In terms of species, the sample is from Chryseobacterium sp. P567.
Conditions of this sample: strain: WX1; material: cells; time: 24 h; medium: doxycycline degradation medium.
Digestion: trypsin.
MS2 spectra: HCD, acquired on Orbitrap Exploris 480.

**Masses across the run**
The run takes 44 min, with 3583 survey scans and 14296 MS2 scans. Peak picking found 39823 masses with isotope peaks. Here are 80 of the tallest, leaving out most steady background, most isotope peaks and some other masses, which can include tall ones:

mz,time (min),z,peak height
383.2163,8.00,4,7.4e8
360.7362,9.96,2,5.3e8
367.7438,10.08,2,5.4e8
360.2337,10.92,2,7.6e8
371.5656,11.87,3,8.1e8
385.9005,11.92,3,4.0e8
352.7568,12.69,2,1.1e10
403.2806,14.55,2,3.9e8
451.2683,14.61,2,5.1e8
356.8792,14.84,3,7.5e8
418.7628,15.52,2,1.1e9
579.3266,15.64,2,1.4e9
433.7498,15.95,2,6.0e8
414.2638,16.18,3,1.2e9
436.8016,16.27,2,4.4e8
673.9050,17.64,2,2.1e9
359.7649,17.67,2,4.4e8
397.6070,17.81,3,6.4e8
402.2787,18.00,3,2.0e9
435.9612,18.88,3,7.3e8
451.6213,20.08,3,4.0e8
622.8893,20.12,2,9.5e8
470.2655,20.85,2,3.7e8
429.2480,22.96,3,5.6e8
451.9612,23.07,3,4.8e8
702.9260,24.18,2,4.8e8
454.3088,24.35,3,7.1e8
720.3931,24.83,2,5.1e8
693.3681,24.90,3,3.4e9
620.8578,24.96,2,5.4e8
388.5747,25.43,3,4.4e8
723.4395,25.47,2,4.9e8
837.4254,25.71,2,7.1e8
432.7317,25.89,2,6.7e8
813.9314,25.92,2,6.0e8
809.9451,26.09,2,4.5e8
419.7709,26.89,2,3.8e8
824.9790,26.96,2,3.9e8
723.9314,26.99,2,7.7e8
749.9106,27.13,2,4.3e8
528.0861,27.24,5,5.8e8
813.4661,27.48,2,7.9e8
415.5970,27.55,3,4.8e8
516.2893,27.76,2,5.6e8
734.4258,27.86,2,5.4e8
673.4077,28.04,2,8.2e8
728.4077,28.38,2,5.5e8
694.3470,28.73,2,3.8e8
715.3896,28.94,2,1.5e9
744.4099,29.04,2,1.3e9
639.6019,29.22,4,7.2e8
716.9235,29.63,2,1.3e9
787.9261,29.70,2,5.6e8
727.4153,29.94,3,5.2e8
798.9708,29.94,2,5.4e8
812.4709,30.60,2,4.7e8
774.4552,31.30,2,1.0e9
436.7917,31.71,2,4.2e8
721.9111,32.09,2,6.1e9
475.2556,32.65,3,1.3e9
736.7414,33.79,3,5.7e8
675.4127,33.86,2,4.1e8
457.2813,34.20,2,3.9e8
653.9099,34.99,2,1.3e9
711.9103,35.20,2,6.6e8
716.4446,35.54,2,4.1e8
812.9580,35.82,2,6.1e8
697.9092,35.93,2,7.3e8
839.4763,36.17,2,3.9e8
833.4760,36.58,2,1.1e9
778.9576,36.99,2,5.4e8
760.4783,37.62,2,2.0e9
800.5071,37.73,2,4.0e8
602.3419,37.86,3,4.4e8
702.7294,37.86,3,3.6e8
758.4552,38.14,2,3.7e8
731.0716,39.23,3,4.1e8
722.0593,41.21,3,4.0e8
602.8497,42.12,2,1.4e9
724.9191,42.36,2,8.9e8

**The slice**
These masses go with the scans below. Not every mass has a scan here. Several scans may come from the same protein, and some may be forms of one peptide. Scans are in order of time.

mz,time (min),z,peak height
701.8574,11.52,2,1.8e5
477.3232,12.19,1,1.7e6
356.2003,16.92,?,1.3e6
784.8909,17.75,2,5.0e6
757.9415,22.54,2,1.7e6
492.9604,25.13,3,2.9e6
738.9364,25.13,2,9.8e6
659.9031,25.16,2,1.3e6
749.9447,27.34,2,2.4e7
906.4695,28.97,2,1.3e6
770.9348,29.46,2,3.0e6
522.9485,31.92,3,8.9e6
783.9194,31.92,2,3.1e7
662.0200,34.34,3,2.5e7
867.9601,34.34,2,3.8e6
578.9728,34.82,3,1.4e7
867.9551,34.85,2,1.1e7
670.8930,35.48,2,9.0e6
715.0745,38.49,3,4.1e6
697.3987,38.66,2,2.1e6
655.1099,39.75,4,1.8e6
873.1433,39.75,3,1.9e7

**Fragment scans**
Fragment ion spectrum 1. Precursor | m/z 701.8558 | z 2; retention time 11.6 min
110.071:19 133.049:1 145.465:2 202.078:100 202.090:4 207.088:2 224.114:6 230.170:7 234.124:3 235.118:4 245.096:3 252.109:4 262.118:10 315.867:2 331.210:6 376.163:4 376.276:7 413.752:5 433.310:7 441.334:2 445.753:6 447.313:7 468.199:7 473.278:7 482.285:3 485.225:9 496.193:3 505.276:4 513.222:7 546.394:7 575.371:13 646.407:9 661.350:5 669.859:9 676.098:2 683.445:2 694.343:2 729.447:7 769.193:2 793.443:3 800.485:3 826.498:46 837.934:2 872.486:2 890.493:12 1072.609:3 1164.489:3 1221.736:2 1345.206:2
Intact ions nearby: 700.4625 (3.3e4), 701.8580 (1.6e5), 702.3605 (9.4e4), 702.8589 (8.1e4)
Candidates, best first:
- NFNHPM[Oxidation]AGAAK[TMT6plex] (prob. 99%)
Fragment matches:
- 376.276: y1+
- 447.313: y2+
- 575.371: y4+
- 646.407: y5+
- 793.443: y6+
- 890.493: y7+
- 445.753: y7++
- 262.118: b2+
- 376.163: b3+
- 513.222: b4+
- 729.447: y6-CH4SO+
- 826.498: y7-CH4SO+
- 413.752: y7-CH4SO++
- 245.096: b2-NH3+
- 496.193: b4-NH3+
- 234.124: a2+
- 485.225: a4+
- 669.859: p-CH4SO++
- 110.071: H immonium
- 230.170: intact tag

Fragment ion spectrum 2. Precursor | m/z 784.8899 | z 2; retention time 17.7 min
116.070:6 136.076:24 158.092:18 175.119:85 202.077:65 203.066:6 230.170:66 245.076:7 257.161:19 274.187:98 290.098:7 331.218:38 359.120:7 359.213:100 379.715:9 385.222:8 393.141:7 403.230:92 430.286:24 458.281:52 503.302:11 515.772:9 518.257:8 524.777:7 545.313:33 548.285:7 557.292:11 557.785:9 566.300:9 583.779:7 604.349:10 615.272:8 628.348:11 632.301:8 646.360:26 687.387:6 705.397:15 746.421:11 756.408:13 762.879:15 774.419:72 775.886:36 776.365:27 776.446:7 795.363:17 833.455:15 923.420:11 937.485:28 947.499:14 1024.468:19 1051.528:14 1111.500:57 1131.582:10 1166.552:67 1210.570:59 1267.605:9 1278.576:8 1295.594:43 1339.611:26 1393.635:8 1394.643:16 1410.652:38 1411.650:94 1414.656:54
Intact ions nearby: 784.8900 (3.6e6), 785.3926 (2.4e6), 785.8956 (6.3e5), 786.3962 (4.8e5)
Candidates, best first:
- [TMT6plex]-EVSTQYNDEVR (prob. 99%)
Fragment matches:
- 175.119: y1+
- 274.187: y2+
- 403.230: y3+
- 518.257: y4+
- 632.301: y5+
- 795.363: y6+
- 923.420: y7+
- 1024.468: y8+
- 1111.500: y9+
- 1210.570: y10+
- 359.213: b1+
- 458.281: b2+
- 545.313: b3+
- 646.360: b4+
- 774.419: b5+
- 937.485: b6+
- 1051.528: b7+
- 1166.552: b8+
- 1295.594: b9+
- 158.092: y1-NH3+
- 257.161: y2-NH3+
- 385.222: y3-H2O+
- 615.272: y5-NH3+
- 628.348: b4-H2O+
- 756.408: b5-H2O+
- 1278.576: b9-NH3+
- 331.218: a1+
- 430.286: a2+
- 746.421: a5+
- 1267.605: a9+
- 775.886: p-H2O++
- 245.076: int(DE)
- 359.120: int(NDE)
- 393.141: int(YND)
- 136.076: Y immonium
- 230.170: intact tag

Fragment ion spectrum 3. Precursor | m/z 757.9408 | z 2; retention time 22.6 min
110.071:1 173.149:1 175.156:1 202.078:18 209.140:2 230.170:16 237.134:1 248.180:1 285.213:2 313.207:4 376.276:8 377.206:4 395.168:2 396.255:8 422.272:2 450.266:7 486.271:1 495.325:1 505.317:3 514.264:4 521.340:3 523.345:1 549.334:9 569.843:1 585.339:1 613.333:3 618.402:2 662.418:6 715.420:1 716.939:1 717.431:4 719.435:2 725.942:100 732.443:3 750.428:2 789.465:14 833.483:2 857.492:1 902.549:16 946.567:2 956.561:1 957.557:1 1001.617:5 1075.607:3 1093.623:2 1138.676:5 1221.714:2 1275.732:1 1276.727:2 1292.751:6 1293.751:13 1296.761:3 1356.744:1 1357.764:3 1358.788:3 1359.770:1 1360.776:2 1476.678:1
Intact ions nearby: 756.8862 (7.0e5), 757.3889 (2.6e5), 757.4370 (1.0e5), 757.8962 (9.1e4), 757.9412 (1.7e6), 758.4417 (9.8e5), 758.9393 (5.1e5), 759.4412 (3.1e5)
Candidates, best first:
- [TMT6plex]-M[Oxidation]HVIGNLEK[TMT6plex] (prob. 99%)
Fragment matches:
- 376.276: y1+
- 505.317: y2+
- 618.402: y3+
- 732.443: y4+
- 789.465: y5+
- 902.549: y6+
- 1001.617: y7+
- 1138.676: y8+
- 569.843: y8++
- 377.206: b1+
- 514.264: b2+
- 613.333: b3+
- 715.420: y4-NH3+
- 450.266: b2-CH4SO+
- 549.334: b3-CH4SO+
- 662.418: b4-CH4SO+
- 719.435: b5-CH4SO+
- 833.483: b6-CH4SO+
- 946.567: b7-CH4SO+
- 1075.607: b8-CH4SO+
- 486.271: a2+
- 585.339: a3+
- 725.942: p-CH4SO++
- 110.071: H immonium
- 230.170: intact tag

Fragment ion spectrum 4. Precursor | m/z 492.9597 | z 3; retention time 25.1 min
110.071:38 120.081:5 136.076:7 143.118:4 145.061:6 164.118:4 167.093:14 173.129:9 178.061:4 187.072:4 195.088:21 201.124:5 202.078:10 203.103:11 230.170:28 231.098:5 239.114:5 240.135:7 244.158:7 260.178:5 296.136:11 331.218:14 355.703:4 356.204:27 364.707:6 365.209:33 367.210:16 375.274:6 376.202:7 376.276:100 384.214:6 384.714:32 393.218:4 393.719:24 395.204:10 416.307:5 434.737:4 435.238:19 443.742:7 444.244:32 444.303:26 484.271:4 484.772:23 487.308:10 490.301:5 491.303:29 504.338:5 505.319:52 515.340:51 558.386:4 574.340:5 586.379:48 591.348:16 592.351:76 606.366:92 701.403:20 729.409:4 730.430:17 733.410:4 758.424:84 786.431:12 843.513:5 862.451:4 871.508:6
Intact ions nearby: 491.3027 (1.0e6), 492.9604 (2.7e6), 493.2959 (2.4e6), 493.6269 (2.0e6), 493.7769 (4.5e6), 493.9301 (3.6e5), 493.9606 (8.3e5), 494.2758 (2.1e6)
Candidates, best first:
- [TMT6plex]-TIAAN[Deamidated]GITEK[TMT6plex] (prob. 99%)
Fragment matches:
- 376.276: y1+
- 505.319: y2+
- 606.366: y3+
- 331.218: b1+
- 444.303: b2+
- 515.340: b3+
- 586.379: b4+
- 701.403: b5+
- 758.424: b6+
- 871.508: b7+
- 487.308: y2-H2O+
- 244.158: y2-H2O++
- 416.307: a2+
- 558.386: a4+
- 730.430: a6+
- 843.513: a7+
- 187.072: int(AN[Deamidated])
- 203.103: int(TE-CO)
- 231.098: int(TE)
- 230.170: intact tag

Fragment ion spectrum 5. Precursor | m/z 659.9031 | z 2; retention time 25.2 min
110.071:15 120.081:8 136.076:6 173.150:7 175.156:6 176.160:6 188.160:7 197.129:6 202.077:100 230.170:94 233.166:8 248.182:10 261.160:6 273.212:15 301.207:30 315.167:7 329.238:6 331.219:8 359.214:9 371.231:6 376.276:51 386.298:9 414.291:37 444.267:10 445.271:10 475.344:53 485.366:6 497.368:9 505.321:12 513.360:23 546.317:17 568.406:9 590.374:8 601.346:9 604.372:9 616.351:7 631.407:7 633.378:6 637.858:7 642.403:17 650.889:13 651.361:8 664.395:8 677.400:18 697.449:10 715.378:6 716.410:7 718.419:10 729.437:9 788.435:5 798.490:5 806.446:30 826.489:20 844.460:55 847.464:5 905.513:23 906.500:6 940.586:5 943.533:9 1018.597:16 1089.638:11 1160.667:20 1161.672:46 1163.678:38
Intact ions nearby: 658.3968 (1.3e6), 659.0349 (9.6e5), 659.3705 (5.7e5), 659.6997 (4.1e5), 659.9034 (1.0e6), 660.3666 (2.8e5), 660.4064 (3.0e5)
Candidates, best first:
- [TMT6plex]-ALVESDVK[TMT6plex] (prob. 99%)
Fragment matches:
- 376.276: y1+
- 475.344: y2+
- 590.374: y3+
- 677.400: y4+
- 806.446: y5+
- 905.513: y6+
- 1018.597: y7+
- 301.207: b1+
- 414.291: b2+
- 513.360: b3+
- 642.403: b4+
- 729.437: b5+
- 844.460: b6+
- 943.533: b7+
- 788.435: y5-H2O+
- 273.212: a1+
- 386.298: a2+
- 485.366: a3+
- 230.170: intact tag

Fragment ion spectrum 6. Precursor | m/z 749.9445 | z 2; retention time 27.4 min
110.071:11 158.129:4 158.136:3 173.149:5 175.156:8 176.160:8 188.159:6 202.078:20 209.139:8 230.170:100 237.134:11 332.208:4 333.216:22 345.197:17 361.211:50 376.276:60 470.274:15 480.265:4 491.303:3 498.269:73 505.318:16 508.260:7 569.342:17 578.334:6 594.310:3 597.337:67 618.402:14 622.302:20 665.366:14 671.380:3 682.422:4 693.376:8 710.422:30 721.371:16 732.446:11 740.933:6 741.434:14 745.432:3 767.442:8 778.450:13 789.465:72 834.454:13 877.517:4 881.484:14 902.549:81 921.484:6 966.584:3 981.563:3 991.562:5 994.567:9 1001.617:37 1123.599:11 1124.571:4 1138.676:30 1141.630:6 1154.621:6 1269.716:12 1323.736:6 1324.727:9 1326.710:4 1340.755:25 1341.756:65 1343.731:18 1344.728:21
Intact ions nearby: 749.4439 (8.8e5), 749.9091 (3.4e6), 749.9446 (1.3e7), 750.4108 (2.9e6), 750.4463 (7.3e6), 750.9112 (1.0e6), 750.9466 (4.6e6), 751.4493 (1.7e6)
Against scan 3, this peptide measures about 15.99 Da lighter. Recurring here: that scan's y1+, y2+, y3+, y4+, y5+, y6+, y7+ and y8+. Moved by the same mass: scan 3's b1+ to 361.211, b2+ to 498.269, b3+ to 597.337.
Candidates, best first:
- [TMT6plex]-MHVIGNLEK[TMT6plex] (prob. 99%)
Fragment matches:
- 376.276: y1+
- 505.318: y2+
- 618.402: y3+
- 732.446: y4+
- 789.465: y5+
- 902.549: y6+
- 1001.617: y7+
- 1138.676: y8+
- 361.211: b1+
- 498.269: b2+
- 597.337: b3+
- 710.422: b4+
- 767.442: b5+
- 881.484: b6+
- 994.567: b7+
- 333.216: a1+
- 470.274: a2+
- 569.342: a3+
- 682.422: a4+
- 740.933: p-H2O++
- 741.434: p-NH3++
- 209.139: int(HV-CO)
- 237.134: int(HV)
- 110.071: H immonium
- 230.170: intact tag

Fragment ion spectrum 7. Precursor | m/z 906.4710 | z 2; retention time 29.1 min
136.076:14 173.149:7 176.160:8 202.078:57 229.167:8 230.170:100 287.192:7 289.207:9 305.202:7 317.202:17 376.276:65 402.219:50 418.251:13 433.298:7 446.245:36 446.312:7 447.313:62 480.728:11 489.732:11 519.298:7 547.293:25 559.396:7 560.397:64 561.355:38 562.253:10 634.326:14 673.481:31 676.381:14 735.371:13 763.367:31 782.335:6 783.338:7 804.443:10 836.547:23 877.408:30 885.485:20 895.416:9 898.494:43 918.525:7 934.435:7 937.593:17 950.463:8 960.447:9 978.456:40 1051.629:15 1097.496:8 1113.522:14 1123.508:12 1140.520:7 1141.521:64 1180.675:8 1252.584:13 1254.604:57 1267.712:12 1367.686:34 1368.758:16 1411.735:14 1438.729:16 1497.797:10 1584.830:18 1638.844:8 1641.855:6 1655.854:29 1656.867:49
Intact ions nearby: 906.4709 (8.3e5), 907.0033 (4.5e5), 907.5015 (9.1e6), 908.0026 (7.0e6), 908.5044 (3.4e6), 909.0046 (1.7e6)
Candidates, best first:
- [TMT6plex]-GN[Deamidated]C[Carbamidomethyl]YGIIGAN[Deamidated]GAGK[TMT6plex] (prob. 99%)
Fragment matches:
- 376.276: y1+
- 433.298: y2+
- 561.355: y4+
- 676.381: y5+
- 804.443: y7+
- 287.192: b1+
- 402.219: b2+
- 562.253: b3+
- 782.335: b5+
- 895.416: b6+
- 877.408: b6-H2O+
- 136.076: Y immonium
- 230.170: intact tag

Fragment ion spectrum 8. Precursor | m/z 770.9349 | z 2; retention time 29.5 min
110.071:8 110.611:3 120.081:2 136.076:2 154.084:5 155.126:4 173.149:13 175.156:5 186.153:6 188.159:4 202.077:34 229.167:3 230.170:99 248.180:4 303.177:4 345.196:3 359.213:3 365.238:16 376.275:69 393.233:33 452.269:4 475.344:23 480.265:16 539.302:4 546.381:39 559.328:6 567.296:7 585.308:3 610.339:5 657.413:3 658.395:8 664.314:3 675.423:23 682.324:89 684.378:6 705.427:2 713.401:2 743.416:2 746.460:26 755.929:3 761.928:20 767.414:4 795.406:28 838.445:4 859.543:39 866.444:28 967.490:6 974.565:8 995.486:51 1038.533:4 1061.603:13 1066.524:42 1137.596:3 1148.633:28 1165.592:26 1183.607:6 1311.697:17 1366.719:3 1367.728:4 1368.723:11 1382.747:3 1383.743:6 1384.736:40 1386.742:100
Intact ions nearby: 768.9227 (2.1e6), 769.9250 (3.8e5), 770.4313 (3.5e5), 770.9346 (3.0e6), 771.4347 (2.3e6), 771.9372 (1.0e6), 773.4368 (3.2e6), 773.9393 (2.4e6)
Candidates, best first:
- [TMT6plex]-YSSDLAEAVK[TMT6plex] (prob. 99%)
Fragment matches:
- 376.275: y1+
- 475.344: y2+
- 546.381: y3+
- 675.423: y4+
- 746.460: y5+
- 859.543: y6+
- 974.565: y7+
- 1061.603: y8+
- 1148.633: y9+
- 393.233: b1+
- 480.265: b2+
- 567.296: b3+
- 682.324: b4+
- 795.406: b5+
- 866.444: b6+
- 995.486: b7+
- 1066.524: b8+
- 1165.592: b9+
- 657.413: y4-H2O+
- 658.395: y4-NH3+
- 664.314: b4-H2O+
- 365.238: a1+
- 452.269: a2+
- 539.302: a3+
- 767.414: a5+
- 838.445: a6+
- 967.490: a7+
- 1038.533: a8+
- 1137.596: a9+
- 761.928: p-H2O++
- 136.076: Y immonium
- 230.170: intact tag

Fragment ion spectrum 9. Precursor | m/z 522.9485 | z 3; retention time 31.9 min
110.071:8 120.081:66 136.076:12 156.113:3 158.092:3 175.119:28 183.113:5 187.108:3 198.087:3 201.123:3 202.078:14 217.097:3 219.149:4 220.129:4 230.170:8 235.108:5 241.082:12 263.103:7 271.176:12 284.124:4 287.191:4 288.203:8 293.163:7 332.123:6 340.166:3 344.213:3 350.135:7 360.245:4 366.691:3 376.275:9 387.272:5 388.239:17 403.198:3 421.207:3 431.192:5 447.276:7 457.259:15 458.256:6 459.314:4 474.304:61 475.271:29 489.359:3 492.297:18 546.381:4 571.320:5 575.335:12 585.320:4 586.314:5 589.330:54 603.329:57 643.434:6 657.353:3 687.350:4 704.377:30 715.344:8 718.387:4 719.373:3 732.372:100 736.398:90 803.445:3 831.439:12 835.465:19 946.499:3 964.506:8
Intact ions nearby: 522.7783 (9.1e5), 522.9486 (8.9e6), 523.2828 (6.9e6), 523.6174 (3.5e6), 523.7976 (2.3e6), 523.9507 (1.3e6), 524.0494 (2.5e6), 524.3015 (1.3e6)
Candidates, best first:
- [TMT6plex]-GTSQEVFDSVIR (prob. 99%)
Fragment matches:
- 175.119: y1+
- 288.203: y2+
- 387.272: y3+
- 474.304: y4+
- 589.330: y5+
- 736.398: y6+
- 835.465: y7+
- 964.506: y8+
- 287.191: b1+
- 388.239: b2+
- 475.271: b3+
- 603.329: b4+
- 732.372: b5+
- 831.439: b6+
- 158.092: y1-NH3+
- 271.176: y2-NH3+
- 571.320: y5-H2O+
- 718.387: y6-H2O+
- 719.373: y6-NH3+
- 946.499: y8-H2O+
- 457.259: b3-H2O+
- 585.320: b4-H2O+
- 715.344: b5-NH3+
- 360.245: a2+
- 447.276: a3+
- 575.335: a4+
- 704.377: a5+
- 803.445: a6+
- 187.108: int(SV)
- 235.108: int(FD-CO)
- 263.103: int(FD)
- 332.123: int(FDS-H2O)
- 350.135: int(FDS)
- 120.081: F immonium
- 230.170: intact tag

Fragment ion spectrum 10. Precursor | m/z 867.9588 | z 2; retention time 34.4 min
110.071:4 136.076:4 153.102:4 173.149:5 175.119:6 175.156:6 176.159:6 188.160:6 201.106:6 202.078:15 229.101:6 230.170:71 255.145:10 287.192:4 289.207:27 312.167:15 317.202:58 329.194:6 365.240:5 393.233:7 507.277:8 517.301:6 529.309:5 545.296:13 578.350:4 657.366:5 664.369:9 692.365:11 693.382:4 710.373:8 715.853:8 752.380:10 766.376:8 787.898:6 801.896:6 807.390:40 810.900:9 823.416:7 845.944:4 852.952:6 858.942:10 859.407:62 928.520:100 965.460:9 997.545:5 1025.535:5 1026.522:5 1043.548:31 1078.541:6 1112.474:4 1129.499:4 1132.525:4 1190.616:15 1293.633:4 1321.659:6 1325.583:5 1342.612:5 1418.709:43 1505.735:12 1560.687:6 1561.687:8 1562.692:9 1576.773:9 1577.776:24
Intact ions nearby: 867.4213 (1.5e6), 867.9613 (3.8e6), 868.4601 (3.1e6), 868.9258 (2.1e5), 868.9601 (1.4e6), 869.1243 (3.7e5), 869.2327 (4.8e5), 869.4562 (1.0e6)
Candidates, best first:
- [TMT6plex]-SPMFN[Deamidated]GTIQSLGPR (prob. 99%)
Fragment matches:
- 175.119: y1+
- 329.194: y3+
- 529.309: y5+
- 657.366: y6+
- 928.520: y9+
- 1043.548: y10+
- 1190.616: y11+
- 1321.659: y12+
- 1418.709: y13+
- 317.202: b1+
- 545.296: b3+
- 692.365: b4+
- 807.390: b5+
- 965.460: b7+
- 1078.541: b8+
- 1293.633: b10+
- 255.145: y2-NH3+
- 312.167: y3-NH3+
- 1025.535: y10-H2O+
- 1026.522: y10-NH3+
- 289.207: a1+
- 517.301: a3+
- 664.369: a4+
- 201.106: int(PM-CO)
- 229.101: int(PM)
- 230.170: intact tag

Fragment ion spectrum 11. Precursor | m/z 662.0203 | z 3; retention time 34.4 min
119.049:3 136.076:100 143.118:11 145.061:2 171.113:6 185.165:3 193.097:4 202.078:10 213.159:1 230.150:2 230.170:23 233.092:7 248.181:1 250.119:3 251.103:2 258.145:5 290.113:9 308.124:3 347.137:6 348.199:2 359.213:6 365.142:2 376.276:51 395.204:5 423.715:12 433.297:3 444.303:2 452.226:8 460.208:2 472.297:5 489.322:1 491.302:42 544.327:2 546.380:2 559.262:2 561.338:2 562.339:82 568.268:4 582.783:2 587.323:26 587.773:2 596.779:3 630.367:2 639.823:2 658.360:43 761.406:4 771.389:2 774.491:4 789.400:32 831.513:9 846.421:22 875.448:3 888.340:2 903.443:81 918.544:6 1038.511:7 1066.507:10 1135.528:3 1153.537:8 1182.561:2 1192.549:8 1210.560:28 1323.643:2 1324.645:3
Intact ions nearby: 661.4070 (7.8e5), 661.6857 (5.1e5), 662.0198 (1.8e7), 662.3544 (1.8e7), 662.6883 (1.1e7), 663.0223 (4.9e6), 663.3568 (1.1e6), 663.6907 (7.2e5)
Candidates, best first:
- [TMT6plex]-EIDAMGGYSGIVADK[TMT6plex] (prob. 99%)
Fragment matches:
- 376.276: y1+
- 491.302: y2+
- 562.339: y3+
- 774.491: y5+
- 831.513: y6+
- 918.544: y7+
- 359.213: b1+
- 472.297: b2+
- 587.323: b3+
- 658.360: b4+
- 789.400: b5+
- 846.421: b6+
- 903.443: b7+
- 1066.507: b8+
- 1153.537: b9+
- 1210.560: b10+
- 1323.643: b11+
- 544.327: y3-H2O+
- 771.389: b5-H2O+
- 1135.528: b9-H2O+
- 1192.549: b10-H2O+
- 444.303: a2+
- 630.367: a4+
- 761.406: a5+
- 875.448: a7+
- 1038.511: a8+
- 1182.561: a10+
- 143.118: int(GI-CO)
- 145.061: int(SG)
- 171.113: int(GI)
- 185.165: int(IV-CO)
- 213.159: int(IV)
- 233.092: int(YS-H2O)
- 251.103: int(YS)
- 258.145: int(SGI)
- 290.113: int(GYS-H2O)
- 308.124: int(GYS)
- 136.076: Y immonium
- 230.170: intact tag
- 1324.645: b11+ isotope

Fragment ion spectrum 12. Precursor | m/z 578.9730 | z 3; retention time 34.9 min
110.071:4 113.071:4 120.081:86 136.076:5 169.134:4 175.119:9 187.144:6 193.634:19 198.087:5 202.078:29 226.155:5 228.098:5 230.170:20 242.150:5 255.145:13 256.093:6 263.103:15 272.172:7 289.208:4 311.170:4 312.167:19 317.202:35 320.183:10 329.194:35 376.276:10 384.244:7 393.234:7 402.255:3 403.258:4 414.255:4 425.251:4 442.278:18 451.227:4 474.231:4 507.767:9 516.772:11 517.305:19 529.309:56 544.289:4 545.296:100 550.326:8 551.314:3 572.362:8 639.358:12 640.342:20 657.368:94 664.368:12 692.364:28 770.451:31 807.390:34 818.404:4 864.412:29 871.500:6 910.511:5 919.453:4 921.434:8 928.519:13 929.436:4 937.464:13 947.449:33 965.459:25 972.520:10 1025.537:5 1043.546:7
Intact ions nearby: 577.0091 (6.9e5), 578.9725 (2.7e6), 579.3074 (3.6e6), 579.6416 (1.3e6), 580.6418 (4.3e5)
Same neutral mass as scan 10, in a different charge state. Shared peaks include that scan's b5+, b7+, y1+, y3+, y5+, y6+, y9+ and y10+.
Candidates, best first:
- [TMT6plex]-SPMFN[Deamidated]GTIQSLGPR (prob. 99%)
Fragment matches:
- 175.119: y1+
- 272.172: y2+
- 329.194: y3+
- 442.278: y4+
- 529.309: y5+
- 657.368: y6+
- 770.451: y7+
- 871.500: y8+
- 928.519: y9+
- 1043.546: y10+
- 317.202: b1+
- 414.255: b2+
- 545.296: b3+
- 692.364: b4+
- 807.390: b5+
- 864.412: b6+
- 965.459: b7+
- 255.145: y2-NH3+
- 312.167: y3-NH3+
- 425.251: y4-NH3+
- 639.358: y6-H2O+
- 640.342: y6-NH3+
- 320.183: y6-H2O++
- 910.511: y9-H2O+
- 1025.537: y10-H2O+
- 947.449: b7-H2O+
- 289.208: a1+
- 517.305: a3+
- 664.368: a4+
- 937.464: a7+
- 242.150: int(IQ)
- 263.103: int(FN[Deamidated])
- 120.081: F immonium
- 230.170: intact tag

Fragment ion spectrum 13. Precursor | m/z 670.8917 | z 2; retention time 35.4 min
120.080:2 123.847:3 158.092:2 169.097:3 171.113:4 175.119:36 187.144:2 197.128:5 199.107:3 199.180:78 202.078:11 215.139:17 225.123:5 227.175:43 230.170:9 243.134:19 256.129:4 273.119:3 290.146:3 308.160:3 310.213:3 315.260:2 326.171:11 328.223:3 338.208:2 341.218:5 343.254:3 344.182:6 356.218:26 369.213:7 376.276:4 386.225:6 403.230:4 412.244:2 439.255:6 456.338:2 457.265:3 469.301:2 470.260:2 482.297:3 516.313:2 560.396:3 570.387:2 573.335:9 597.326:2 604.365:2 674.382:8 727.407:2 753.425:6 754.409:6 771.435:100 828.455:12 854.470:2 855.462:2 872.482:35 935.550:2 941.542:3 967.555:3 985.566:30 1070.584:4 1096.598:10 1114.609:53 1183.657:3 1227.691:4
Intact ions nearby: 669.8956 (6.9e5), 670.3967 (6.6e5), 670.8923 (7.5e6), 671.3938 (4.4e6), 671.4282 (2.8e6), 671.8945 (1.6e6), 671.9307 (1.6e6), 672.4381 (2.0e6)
Candidates, best first:
- IIELTPTGIIDR (prob. 99%)
Fragment matches:
- 175.119: y1+
- 290.146: y2+
- 403.230: y3+
- 516.313: y4+
- 573.335: y5+
- 674.382: y6+
- 771.435: y7+
- 386.225: y7++
- 872.482: y8+
- 985.566: y9+
- 1114.609: y10+
- 1227.691: y11+
- 227.175: b2+
- 356.218: b3+
- 469.301: b4+
- 158.092: y1-NH3+
- 273.119: y2-NH3+
- 753.425: y7-H2O+
- 754.409: y7-NH3+
- 854.470: y8-H2O+
- 855.462: y8-NH3+
- 967.555: y9-H2O+
- 1096.598: y10-H2O+
- 338.208: b3-H2O+
- 199.180: a2+
- 328.223: a3+
- 171.113: int(GI)
- 187.144: int(LT-CO)
- 197.128: int(LT-H2O)
- 199.107: int(TP)
- 215.139: int(LT)
- 225.123: int(IE-H2O)
- 243.134: int(IE)
- 256.129: int(PTG)
- 326.171: int(ELT-H2O)
- 344.182: int(ELT)
- 369.213: int(PTGI)
- 457.265: int(IELT)
- 482.297: int(PTGII)
- 597.326: int(PTGIID)

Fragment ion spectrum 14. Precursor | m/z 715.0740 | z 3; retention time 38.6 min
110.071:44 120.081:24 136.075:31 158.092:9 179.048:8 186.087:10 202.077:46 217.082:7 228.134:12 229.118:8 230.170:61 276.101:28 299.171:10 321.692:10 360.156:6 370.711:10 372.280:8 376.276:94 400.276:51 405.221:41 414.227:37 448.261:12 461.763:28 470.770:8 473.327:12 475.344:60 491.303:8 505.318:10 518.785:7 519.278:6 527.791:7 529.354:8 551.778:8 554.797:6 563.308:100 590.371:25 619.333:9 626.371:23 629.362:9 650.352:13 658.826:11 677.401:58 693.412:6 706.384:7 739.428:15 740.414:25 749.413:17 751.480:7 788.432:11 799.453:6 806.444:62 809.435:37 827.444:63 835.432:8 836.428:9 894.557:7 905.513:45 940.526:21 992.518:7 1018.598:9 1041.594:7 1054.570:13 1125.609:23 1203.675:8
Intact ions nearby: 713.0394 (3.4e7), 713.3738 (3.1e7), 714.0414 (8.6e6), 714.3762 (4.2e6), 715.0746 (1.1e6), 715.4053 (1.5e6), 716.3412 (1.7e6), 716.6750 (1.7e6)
Relative to scan 5, this peptide measures about 824.41 Da heavier. The peaks in common include that scan's y1+, y2+, y3+, y4+, y5+, y6+ and y7+. Moved by the same mass: scan 5's b1+ to 1125.609 (b9+ here).
Candidates, best first:
- [TMT6plex]-GIPENSINALVESDVK[TMT6plex] (prob. 99%)
Fragment matches:
- 376.276: y1+
- 475.344: y2+
- 590.371: y3+
- 677.401: y4+
- 806.444: y5+
- 905.513: y6+
- 1018.598: y7+
- 1203.675: y9+
- 400.276: b2+
- 626.371: b4+
- 740.414: b5+
- 827.444: b6+
- 940.526: b7+
- 1054.570: b8+
- 1125.609: b9+
- 788.432: y5-H2O+
- 809.435: b6-H2O+
- 372.280: a2+
- 799.453: a6+
- 158.092: int(NA-CO)
- 186.087: int(NA)
- 217.082: int(ES)
- 228.134: int(IN)
- 229.118: int(VE)
- 299.171: int(INA)
- 230.170: intact tag

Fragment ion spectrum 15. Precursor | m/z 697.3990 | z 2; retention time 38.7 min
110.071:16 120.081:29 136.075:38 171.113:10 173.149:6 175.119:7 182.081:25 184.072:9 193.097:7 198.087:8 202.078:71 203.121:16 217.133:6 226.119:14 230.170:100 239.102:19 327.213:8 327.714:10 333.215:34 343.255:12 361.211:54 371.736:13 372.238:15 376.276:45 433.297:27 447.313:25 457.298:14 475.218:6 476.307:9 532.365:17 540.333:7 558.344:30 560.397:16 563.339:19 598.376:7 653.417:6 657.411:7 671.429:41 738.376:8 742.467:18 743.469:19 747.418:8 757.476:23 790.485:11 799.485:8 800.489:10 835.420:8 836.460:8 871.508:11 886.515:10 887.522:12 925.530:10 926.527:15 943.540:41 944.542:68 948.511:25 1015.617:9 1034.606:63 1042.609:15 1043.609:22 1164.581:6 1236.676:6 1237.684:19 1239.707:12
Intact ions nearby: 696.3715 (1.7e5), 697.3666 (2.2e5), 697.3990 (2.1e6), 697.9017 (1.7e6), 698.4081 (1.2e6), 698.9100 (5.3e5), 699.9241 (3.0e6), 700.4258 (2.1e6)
Candidates, best first:
- [TMT6plex]-NITIAGSGVLGY (prob. 99%)
Fragment matches:
- 182.081: y1+
- 239.102: y2+
- 457.298: b2+
- 558.344: b3+
- 671.429: b4+
- 742.467: b5+
- 799.485: b6+
- 886.515: b7+
- 943.540: b8+
- 1042.609: b9+
- 540.333: b3-H2O+
- 653.417: b4-H2O+
- 925.530: b8-H2O+
- 136.075: Y immonium
- 230.170: intact tag

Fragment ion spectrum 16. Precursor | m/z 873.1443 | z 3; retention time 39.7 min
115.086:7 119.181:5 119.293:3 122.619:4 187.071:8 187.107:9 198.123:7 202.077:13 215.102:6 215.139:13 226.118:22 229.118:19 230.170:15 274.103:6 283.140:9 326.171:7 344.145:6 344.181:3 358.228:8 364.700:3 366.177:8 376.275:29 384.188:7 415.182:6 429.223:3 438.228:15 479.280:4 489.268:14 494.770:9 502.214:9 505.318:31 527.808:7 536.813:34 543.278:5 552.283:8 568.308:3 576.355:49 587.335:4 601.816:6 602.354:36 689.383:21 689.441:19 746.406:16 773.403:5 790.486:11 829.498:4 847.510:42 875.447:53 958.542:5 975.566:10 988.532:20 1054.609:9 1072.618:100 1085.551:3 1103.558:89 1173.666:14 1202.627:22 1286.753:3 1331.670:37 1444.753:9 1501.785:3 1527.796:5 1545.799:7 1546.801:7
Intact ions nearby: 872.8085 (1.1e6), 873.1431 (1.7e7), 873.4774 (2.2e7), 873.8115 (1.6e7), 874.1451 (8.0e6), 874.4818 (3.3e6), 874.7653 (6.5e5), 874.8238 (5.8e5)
Candidates, best first:
- [TMT6plex]-QMLSGELDVELTPQGTLAEK[TMT6plex] (prob. 99%)
Fragment matches:
- 376.275: y1+
- 505.318: y2+
- 576.355: y3+
- 689.441: y4+
- 790.486: y5+
- 847.510: y6+
- 975.566: y7+
- 1072.618: y8+
- 536.813: y8++
- 1173.666: y9+
- 587.335: y9++
- 1286.753: y10+
- 358.228: b1+
- 489.268: b2+
- 602.354: b3+
- 689.383: b4+
- 746.406: b5+
- 875.447: b6+
- 988.532: b7+
- 1103.558: b8+
- 1202.627: b9+
- 1331.670: b10+
- 1444.753: b11+
- 1545.799: b12+
- 829.498: y6-H2O+
- 958.542: y7-NH3+
- 479.280: y7-H2O++
- 1054.609: y8-H2O+
- 527.808: y8-H2O++
- 1085.551: b8-H2O+
- 1527.796: b12-H2O+
- 187.071: int(GE)
- 187.107: int(DV-CO)
- 198.123: int(PQ-CO)
- 215.102: int(DV)
- 215.139: int(LT)
- 226.118: int(PQ)
- 229.118: int(LD)
- 274.103: int(SGE)
- 283.140: int(PQG)
- 326.171: int(ELT-H2O)
- 344.145: int(DVE)
- 344.181: int(ELT)
- 384.188: int(TPQG)
- 415.182: int(GELD)
- 568.308: int(PQGTLA)
- 230.170: intact tag
- 1546.801: b12+ isotope

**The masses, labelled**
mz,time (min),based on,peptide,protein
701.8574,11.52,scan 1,NFNHPM[Oxidation]AGAAK[TMT6plex],CoA transferase subunit A (A0A411DLU1)
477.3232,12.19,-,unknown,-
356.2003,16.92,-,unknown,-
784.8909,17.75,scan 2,[TMT6plex]-EVSTQYNDEVR,mnmG
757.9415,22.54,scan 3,[TMT6plex]-M[Oxidation]HVIGNLEK[TMT6plex],Isoprenyl transferase (A0A1Z3W5E1)
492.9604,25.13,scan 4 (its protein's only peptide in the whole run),[TMT6plex]-TIAAN[Deamidated]GITEK[TMT6plex],MFS transporter (A0AAD1DTL6) (rests on one peptide)
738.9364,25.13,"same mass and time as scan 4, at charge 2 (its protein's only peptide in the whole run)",[TMT6plex]-TIAAN[Deamidated]GITEK[TMT6plex],MFS transporter (A0AAD1DTL6) (rests on one peptide)
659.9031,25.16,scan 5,[TMT6plex]-ALVESDVK[TMT6plex],CoA transferase subunit A (A0A411DLU1)
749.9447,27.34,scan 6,[TMT6plex]-MHVIGNLEK[TMT6plex],Isoprenyl transferase (A0A1Z3W5E1)
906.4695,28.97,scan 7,[TMT6plex]-GN[Deamidated]C[Carbamidomethyl]YGIIGAN[Deamidated]GAGK[TMT6plex],Probable ATP-binding protein YbiT (A0AAD1DX06)
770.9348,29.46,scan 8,[TMT6plex]-YSSDLAEAVK[TMT6plex],3-hydroxyacyl-CoA dehydrogenase (A0A411DJ02)
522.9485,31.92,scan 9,[TMT6plex]-GTSQEVFDSVIR,3-hydroxyacyl-CoA dehydrogenase (A0A411DJ02)
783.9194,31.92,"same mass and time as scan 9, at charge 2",[TMT6plex]-GTSQEVFDSVIR,3-hydroxyacyl-CoA dehydrogenase (A0A411DJ02)
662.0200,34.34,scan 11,[TMT6plex]-EIDAMGGYSGIVADK[TMT6plex],mnmG
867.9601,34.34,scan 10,[TMT6plex]-SPMFN[Deamidated]GTIQSLGPR,mnmG
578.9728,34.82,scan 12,[TMT6plex]-SPMFN[Deamidated]GTIQSLGPR,mnmG
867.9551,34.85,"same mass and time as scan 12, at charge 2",[TMT6plex]-SPMFN[Deamidated]GTIQSLGPR,mnmG
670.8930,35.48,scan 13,IIELTPTGIIDR,Probable ATP-binding protein YbiT (A0AAD1DX06)
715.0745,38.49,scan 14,[TMT6plex]-GIPENSINALVESDVK[TMT6plex],CoA transferase subunit A (A0A411DLU1)
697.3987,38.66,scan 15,[TMT6plex]-NITIAGSGVLGY,3-hydroxyacyl-CoA dehydrogenase (A0A411DJ02)
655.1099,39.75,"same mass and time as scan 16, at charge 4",[TMT6plex]-QMLSGELDVELTPQGTLAEK[TMT6plex],CoA transferase subunit A (A0A411DLU1)
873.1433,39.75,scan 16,[TMT6plex]-QMLSGELDVELTPQGTLAEK[TMT6plex],CoA transferase subunit A (A0A411DLU1)

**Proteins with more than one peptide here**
- Scans 1, 5, 14 and 16: 4 peptides of CoA transferase subunit A (EU348_08690, A0A411DLU1, Chryseobacterium indologenes). These scans cover residues 31-46, 88-107 and 174-184 of its 233 residues.
- Scans 2, 10, 11 and 12: 3 peptides of tRNA uridine 5-carboxymethylaminomethyl modification enzyme MnmG (mnmG, A0A411DS71, Chryseobacterium indologenes). These scans cover residues 61-75, 260-273 and 528-538 of its 620 residues.
- Scans 7 and 13: 2 peptides of Probable ATP-binding protein YbiT (EG352_17465, A0AAD1DX06, Chryseobacterium indologenes). These scans cover residues 27-40 and 507-518 of its 540 residues.
- Scans 8, 9 and 15: 3 peptides of 3-hydroxyacyl-CoA dehydrogenase (EU348_03945, A0A411DJ02, Chryseobacterium indologenes). These scans cover residues 5-16, 73-82 and 159-170 of its 298 residues.